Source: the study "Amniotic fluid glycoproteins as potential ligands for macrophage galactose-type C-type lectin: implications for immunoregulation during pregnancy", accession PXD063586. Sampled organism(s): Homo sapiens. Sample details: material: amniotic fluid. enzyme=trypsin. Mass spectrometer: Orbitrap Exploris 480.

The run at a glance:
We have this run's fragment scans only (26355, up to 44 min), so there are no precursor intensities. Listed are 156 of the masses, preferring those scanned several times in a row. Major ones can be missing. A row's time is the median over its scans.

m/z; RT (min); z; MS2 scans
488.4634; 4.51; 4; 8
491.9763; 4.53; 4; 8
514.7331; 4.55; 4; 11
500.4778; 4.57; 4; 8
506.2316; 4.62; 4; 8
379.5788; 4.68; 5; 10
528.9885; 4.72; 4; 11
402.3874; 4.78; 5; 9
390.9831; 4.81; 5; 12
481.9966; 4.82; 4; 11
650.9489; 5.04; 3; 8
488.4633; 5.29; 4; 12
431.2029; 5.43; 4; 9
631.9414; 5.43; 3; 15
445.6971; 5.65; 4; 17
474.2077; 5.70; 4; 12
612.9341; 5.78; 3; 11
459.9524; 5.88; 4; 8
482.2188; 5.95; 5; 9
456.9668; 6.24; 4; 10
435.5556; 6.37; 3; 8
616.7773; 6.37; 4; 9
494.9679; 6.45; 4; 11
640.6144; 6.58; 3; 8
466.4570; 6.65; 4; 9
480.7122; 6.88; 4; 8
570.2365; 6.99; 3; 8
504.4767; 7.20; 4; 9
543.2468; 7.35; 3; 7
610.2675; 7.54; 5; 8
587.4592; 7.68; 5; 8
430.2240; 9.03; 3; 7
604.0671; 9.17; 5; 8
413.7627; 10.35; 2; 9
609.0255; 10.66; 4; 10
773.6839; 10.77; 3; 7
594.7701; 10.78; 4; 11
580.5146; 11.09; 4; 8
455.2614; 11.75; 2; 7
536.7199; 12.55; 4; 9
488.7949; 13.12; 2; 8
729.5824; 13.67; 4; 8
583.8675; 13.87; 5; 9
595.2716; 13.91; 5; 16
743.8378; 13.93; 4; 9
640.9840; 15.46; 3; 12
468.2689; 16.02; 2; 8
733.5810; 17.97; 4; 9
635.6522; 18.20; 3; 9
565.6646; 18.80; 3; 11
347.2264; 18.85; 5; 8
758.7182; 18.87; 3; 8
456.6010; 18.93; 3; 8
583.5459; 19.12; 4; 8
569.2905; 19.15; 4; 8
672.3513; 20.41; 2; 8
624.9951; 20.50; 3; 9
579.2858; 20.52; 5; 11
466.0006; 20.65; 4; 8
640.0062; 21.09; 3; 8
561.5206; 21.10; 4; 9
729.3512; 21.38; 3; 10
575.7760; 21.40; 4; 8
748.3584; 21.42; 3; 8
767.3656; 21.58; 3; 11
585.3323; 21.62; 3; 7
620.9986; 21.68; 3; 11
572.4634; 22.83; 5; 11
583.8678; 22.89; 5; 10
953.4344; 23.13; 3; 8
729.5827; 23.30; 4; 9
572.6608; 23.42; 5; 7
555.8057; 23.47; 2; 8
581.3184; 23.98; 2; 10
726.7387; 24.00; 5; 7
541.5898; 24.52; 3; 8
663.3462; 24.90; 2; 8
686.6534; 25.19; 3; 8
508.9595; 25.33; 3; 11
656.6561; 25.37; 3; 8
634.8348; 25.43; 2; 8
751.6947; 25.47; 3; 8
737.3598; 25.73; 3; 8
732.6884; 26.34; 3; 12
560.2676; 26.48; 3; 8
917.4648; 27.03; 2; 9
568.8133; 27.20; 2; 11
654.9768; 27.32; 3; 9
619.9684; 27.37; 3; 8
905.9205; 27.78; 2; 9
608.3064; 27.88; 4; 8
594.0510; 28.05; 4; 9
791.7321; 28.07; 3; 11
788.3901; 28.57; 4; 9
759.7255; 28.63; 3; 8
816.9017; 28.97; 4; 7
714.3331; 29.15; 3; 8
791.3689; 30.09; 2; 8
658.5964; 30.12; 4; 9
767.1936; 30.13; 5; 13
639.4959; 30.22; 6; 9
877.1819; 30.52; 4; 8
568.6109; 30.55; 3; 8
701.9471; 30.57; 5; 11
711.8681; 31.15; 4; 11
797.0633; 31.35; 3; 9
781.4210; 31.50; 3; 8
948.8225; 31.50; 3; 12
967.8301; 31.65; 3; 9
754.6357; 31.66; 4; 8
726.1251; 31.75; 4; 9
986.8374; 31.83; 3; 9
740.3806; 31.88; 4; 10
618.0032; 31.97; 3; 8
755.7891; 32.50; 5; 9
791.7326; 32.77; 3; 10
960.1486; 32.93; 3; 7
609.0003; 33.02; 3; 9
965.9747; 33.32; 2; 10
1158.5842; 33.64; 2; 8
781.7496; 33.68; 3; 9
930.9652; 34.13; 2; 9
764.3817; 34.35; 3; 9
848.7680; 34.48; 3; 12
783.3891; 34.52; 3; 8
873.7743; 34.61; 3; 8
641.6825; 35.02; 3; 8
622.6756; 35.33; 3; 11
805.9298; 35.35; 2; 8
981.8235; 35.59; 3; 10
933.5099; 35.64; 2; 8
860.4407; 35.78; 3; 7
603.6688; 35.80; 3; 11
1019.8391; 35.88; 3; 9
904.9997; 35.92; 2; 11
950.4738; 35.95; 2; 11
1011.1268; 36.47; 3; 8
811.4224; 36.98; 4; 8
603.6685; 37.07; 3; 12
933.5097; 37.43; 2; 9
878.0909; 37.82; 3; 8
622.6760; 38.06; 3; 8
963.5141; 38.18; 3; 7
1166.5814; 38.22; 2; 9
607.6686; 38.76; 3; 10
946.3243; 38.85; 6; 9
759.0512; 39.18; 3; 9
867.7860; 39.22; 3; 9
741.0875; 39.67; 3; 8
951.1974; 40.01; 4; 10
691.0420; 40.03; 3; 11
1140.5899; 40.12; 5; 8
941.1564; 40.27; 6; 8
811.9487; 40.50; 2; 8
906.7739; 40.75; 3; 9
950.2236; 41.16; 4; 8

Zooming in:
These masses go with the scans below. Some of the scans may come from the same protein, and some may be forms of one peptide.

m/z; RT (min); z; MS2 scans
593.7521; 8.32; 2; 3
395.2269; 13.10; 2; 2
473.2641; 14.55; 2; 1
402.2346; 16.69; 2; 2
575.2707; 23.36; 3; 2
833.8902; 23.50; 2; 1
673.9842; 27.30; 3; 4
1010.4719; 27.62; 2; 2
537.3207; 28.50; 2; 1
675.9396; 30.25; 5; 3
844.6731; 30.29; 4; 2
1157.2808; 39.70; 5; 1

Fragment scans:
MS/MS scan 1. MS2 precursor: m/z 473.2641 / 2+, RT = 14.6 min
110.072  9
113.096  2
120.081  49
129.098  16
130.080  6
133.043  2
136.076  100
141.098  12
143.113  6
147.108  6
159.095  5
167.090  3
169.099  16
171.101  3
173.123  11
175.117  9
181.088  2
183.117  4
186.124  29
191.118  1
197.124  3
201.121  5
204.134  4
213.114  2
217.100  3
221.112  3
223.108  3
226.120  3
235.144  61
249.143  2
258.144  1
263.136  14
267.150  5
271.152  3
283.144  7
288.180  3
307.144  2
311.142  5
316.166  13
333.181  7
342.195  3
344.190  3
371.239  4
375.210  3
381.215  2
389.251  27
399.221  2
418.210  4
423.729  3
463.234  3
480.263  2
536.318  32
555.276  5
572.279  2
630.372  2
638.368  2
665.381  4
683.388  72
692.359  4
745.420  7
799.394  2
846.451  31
Assignments: 136.08 = Imm-Y, 683.39 = y5, 235.14 = a2, 120.08 = Imm-F, 536.32 = y4, 846.45 = y6, 186.12 = y2-H2O, 389.25 = y3, 263.14 = b2, 204.13 = y2, 371.24 = y3-H2O, 342.20 = y5^2+, 423.73 = y6^2+, 480.26 = FFK(+57.02) internal
Suggested sequence: VYFFK(+57.02)GK 75%; another sequence or form 25%
Source protein: Vitronectin (VTN, P04004) (or a close relative), if the peptide is right

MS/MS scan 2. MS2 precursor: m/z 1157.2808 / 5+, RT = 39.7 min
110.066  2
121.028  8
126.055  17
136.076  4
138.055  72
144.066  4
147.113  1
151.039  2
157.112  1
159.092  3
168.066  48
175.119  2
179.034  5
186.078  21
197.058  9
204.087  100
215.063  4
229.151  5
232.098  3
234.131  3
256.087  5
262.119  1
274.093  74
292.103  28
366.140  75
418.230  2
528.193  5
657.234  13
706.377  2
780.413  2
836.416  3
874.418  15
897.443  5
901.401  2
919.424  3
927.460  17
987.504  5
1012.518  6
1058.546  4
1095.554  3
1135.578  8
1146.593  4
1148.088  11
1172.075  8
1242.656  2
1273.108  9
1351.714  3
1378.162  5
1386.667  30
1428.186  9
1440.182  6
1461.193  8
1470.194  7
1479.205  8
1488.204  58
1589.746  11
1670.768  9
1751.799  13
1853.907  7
Assignments: 204.09 = HexNAc oxonium, 366.14 = HexHexNAc oxonium, 138.06 = HexNAc fragment oxonium, 1488.20 = Y1^2+, 168.07 = HexNAc-2H2O oxonium, 1386.67 = Y0^2+, 186.08 = HexNAc-H2O oxonium, 927.46 = y18^2+, 874.42 = y8, 1751.80 = Y4^2+, 1589.75 = Y2^2+, 1670.77 = Y3^2+, 1273.11 = y25^2+, 1172.08 = y23^2+, 1853.91 = y18, 1012.52 = y20^2+, 987.50 = y9, 528.19 = Hex2HexNAc oxonium, 1058.55 = y10, 136.08 = Imm-Y, 144.07 = HexNAc fragment oxonium, 919.42 = b9, 1242.66 = y12, 901.40 = b9-H2O, 175.12 = y1
Suggested sequence: NISDGFDGIPDNVDAALALPAHSYSGR carrying about 3010 Da of N-glycan of unsettled composition 90%
Source protein: Vitronectin (VTN, P04004)

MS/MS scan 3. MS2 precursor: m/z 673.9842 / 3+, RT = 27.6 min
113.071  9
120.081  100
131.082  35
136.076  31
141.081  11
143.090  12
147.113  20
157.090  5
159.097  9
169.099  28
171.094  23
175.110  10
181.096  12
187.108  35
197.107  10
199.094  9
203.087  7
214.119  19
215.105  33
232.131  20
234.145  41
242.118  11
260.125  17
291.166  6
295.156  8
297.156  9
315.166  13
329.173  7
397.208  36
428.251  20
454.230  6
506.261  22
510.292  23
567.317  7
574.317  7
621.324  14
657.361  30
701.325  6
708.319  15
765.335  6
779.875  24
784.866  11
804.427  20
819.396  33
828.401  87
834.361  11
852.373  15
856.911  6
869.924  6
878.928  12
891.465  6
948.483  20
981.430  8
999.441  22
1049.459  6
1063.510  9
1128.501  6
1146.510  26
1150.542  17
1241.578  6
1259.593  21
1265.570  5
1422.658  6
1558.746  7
Assignments: 120.08 = Imm-F, 234.15 = y2, 397.21 = y3, 136.08 = Imm-Y, 657.36 = y5, 510.29 = y4, 147.11 = y1, 948.48 = y8, 804.43 = y6, 1150.54 = y10, 1063.51 = y9, 891.47 = y7, 1265.57 = y11
Suggested sequence: NTTPPMLDSDGSFFLYSK 99%
Source protein: Immunoglobulin heavy constant gamma 3 (IGHG3, P01860)

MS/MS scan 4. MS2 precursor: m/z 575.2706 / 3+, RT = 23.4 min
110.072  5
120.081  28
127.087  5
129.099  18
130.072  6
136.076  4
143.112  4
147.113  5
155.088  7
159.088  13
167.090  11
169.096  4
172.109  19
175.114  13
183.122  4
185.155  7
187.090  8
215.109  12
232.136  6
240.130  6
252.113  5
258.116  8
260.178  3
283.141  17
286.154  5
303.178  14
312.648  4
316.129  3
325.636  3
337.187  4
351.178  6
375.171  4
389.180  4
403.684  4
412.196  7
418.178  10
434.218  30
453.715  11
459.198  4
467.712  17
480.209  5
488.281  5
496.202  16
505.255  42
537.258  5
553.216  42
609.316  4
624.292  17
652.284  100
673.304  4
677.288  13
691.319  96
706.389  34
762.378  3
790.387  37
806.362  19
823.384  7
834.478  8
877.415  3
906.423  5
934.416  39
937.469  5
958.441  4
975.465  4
Assignments: 652.28 = b5, 691.32 = y7, 505.26 = y5, 553.22 = b4, 934.42 = b8, 790.39 = y8, 434.22 = y4, 806.36 = b7, 283.14 = PGQ internal, 624.29 = a5, 467.71 = b8^2+, 303.18 = y3, 110.07 = Imm-H, 906.42 = a8, 286.15 = y3-NH3, 403.68 = b7^2+, 375.17 = b6^2+, 958.44 = y10-NH3, 673.30 = y7-H2O, 459.20 = b8-NH3^2+, 975.47 = y10
Suggested sequence: (+57.02)-DWHGVPGQVDAAMAGR 35%; DWH(+57.02)GVPGQVDAAMAGR 30%; D(+57.02)WHGVPGQVDAAMAGR 5%; another sequence or form 30%
The peaks do not settle the modification site.
Source protein: Vitronectin (VTN, P04004), if the peptide is right

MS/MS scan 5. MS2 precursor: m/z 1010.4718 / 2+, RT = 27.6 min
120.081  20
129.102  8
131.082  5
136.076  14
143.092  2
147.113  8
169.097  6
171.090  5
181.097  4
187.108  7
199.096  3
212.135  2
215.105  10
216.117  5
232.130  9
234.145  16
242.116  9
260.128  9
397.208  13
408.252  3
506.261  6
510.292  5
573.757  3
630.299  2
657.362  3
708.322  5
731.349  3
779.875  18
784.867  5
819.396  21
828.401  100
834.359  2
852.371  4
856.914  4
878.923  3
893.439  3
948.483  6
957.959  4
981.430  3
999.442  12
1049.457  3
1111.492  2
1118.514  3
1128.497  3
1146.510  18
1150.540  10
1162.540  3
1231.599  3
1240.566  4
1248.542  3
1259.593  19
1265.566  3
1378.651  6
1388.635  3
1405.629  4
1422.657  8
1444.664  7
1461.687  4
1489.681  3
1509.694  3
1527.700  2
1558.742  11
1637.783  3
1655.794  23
The same neutral mass as scan 3, at another charge and at about the same time. Recurring here: that scan's y1, y2, y3, y4, y5, y8, y10 and y11.
Assignments: 120.08 = Imm-F, 234.15 = y2, 136.08 = Imm-Y, 397.21 = y3, 1150.54 = y10, 129.10 = y1-H2O, 147.11 = y1, 948.48 = y8, 1378.65 = y12, 510.29 = y4, 657.36 = y5, 1248.54 = y11-NH3, 1265.57 = y11, 1509.69 = y13
Suggested sequence: NTTPPMLDSDGSFFLYSK 99%
Source protein: Immunoglobulin heavy constant gamma 3 (IGHG3, P01860)

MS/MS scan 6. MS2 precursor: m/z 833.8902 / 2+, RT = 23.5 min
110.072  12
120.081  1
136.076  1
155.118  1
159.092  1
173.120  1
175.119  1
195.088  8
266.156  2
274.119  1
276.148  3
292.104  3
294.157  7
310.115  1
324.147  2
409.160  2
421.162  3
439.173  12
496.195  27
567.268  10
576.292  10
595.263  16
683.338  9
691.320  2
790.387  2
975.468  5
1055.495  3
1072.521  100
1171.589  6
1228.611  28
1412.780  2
Assignments: 1072.52 = y11, 1228.61 = y13, 496.20 = b4, 595.26 = b5, 439.17 = b3, 110.07 = Imm-H, 576.29 = y6, 567.27 = a5, 683.34 = y14^2+, 195.09 = HG internal, 294.16 = HGV internal, 1171.59 = y12, 975.47 = y10, 421.16 = b3-H2O, 1055.50 = y11-NH3, 691.32 = y7, 790.39 = y8, 324.15 = WH internal, 175.12 = y1, 274.12 = a2, 159.09 = Imm-W
Suggested sequence: DWHGVPGQVDAAMAGR 99%
Source protein: Vitronectin (VTN, P04004)

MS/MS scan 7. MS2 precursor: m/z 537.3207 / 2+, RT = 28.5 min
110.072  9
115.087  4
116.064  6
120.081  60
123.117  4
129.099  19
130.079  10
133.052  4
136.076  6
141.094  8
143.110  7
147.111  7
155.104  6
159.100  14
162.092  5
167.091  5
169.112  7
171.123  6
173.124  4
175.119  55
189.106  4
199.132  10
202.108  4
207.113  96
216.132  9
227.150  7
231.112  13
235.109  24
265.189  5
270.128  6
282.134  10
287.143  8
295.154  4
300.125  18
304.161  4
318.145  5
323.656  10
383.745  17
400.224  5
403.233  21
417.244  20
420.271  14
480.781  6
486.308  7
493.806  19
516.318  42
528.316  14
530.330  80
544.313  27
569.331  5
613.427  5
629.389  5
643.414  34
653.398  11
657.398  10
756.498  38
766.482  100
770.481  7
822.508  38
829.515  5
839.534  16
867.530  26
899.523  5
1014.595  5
Assignments: 175.12 = y1, 756.50 = y6, 643.41 = y5, 867.53 = y7-NH3, 403.23 = a3, 528.32 = prec-H2O^2+, 136.08 = Imm-Y, 318.15 = b2, 899.52 = b7, 162.09 = a1
Suggested sequence: (+26.02)-YQIELLLR 30%; another sequence or form 70%
Source protein: Periplakin (PPL, O60437), if the peptide is right

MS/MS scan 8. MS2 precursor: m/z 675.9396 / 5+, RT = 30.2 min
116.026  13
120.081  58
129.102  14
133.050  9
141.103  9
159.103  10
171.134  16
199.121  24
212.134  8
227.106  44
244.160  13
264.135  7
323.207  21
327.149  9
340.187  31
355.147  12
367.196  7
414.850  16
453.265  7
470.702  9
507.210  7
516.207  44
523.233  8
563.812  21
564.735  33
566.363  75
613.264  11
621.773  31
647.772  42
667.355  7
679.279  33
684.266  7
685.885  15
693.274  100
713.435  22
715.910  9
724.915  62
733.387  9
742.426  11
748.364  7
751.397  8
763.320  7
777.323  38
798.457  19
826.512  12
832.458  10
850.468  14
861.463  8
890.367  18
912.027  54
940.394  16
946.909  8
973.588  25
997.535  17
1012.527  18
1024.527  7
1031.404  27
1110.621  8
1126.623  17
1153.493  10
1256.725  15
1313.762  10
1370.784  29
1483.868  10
Assignments: none
Suggested sequence: no peptide assigned

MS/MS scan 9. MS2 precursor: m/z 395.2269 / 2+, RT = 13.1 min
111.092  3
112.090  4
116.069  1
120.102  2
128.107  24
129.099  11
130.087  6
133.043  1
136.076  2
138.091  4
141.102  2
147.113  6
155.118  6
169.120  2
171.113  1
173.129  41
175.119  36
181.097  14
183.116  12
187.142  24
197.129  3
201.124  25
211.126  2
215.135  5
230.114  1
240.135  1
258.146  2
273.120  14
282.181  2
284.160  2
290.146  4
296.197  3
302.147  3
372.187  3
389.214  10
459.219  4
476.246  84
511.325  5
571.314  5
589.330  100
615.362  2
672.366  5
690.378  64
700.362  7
Assignments: 589.33 = y5, 476.25 = y4, 690.38 = y6, 173.13 = a2, 175.12 = y1, 201.12 = b2, 273.12 = y2-NH3, 183.12 = b2-H2O, 389.21 = y3, 672.37 = y6-H2O, 290.15 = y2, 459.22 = y4-NH3, 296.20 = b3-H2O, 372.19 = y3-NH3, 230.11 = y4-NH3^2+
Suggested sequence: VTISVDR 99%
Source protein: Immunoglobulin heavy variable 4-30-2 (IGHV4-30-2, A0A087WSY4)

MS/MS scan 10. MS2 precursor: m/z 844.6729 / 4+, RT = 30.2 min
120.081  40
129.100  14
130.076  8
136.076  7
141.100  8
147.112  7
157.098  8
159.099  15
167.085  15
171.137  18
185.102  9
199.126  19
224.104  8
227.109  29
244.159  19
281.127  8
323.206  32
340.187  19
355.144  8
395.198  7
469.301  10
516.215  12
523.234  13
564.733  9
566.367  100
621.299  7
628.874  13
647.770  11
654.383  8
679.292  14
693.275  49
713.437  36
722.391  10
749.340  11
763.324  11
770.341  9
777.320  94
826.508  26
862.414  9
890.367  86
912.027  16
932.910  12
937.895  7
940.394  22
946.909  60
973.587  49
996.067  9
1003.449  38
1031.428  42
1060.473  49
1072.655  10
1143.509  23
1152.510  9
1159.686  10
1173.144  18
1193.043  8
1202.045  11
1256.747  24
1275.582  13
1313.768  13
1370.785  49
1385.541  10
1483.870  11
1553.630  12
Assignments: none
Suggested sequence: no peptide assigned

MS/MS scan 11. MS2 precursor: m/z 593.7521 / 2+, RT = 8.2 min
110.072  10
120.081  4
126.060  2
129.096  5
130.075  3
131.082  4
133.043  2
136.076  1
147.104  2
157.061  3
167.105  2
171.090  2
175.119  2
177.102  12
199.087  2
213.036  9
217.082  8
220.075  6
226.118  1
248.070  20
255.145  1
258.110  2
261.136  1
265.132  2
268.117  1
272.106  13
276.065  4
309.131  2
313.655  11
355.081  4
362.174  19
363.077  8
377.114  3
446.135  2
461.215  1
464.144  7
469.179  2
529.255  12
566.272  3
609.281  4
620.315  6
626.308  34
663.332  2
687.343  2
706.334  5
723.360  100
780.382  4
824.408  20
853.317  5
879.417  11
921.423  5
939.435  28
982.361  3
Assignments: 723.36 = y6, 626.31 = y5, 939.44 = y8, 248.07 = b2, 824.41 = y7, 529.26 = y4, 313.66 = y5^2+, 217.08 = DT internal, 464.14 = b4, 220.08 = a2, 706.33 = y6-NH3, 921.42 = y8-H2O, 609.28 = y5-NH3, 276.07 = C(+57.02)D internal, 377.11 = C(+57.02)DT internal, 446.14 = b4-H2O, 133.04 = Imm-C(cam), 175.12 = y1, 461.22 = y8-H2O^2+, 255.15 = y2-NH3
Suggested sequence: SC(+57.02)DTPPPC(+57.02)PR 99%
Source protein: Immunoglobulin heavy constant gamma 3 (IGHG3, P01860)

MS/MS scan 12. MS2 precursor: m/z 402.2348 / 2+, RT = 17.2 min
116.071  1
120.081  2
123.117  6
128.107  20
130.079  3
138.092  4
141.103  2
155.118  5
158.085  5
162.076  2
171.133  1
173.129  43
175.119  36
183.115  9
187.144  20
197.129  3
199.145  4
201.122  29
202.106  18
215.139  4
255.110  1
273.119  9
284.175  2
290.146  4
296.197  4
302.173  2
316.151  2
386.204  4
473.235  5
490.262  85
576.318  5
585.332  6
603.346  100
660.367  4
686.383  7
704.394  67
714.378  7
Assignments: none
Suggested sequence: none found

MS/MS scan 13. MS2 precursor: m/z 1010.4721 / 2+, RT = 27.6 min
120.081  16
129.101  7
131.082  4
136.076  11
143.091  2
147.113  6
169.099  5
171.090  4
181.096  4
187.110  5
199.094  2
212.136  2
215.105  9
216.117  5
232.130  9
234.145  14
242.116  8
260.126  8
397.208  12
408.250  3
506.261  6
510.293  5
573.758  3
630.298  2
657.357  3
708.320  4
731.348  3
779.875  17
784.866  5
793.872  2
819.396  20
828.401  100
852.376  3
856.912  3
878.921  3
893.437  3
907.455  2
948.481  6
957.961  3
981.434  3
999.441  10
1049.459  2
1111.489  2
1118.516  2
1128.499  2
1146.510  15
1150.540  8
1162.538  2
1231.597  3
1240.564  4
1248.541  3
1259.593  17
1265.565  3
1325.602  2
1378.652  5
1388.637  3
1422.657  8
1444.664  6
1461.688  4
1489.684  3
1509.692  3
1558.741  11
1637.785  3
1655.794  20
The same precursor as scan 5 and at about the same time. Shared peaks include scan 5's y3, y4, y5, y8, y10, y11, y12 and y13.
Assignments: 120.08 = Imm-F, 234.15 = y2, 397.21 = y3, 136.08 = Imm-Y, 1150.54 = y10, 129.10 = y1-H2O, 147.11 = y1, 948.48 = y8, 510.29 = y4, 1378.65 = y12, 657.36 = y5, 1248.54 = y11-NH3, 1265.57 = y11, 1509.69 = y13
Suggested sequence: NTTPPMLDSDGSFFLYSK 99%
Source protein: Immunoglobulin heavy constant gamma 3 (IGHG3, P01860)

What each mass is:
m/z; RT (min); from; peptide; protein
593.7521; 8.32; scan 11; SC(+57.02)DTPPPC(+57.02)PR; IGHG3
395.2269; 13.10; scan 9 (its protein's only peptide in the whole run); VTISVDR; IGHV4-30-2 (rests on one peptide)
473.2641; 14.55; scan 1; VYFFK(+57.02)GK (uncertain); VTN (or a close relative), if the peptide is right
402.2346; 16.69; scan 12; unlabelled; -
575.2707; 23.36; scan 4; (+57.02)-DWHGVPGQVDAAMAGR (only a guess); VTN, if the peptide is right
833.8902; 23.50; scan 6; DWHGVPGQVDAAMAGR; VTN
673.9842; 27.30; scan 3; NTTPPMLDSDGSFFLYSK; IGHG3
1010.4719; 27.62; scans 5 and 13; NTTPPMLDSDGSFFLYSK; IGHG3
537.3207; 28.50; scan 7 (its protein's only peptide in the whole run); (+26.02)-YQIELLLR (only a guess); PPL, if the peptide is right (rests on one peptide)
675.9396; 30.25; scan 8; unlabelled; -
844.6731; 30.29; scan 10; unlabelled; -
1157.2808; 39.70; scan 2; NISDGFDGIPDNVDAALALPAHSYSGR plus an N-glycan near 3010 Da; its composition is open; VTN

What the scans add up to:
- Scans 2 and 6: 2 peptides of Vitronectin (VTN, P04004). These scans cover residues 242-268 and 338-353 of its 478 residues. Scans 1 and 4 may belong here too.
- Scans 3, 5, 11 and 13: 2 peptides of Immunoglobulin heavy constant gamma 3 (IGHG3, P01860). These scans cover residues 119-128 and 322-339 of its 446 residues.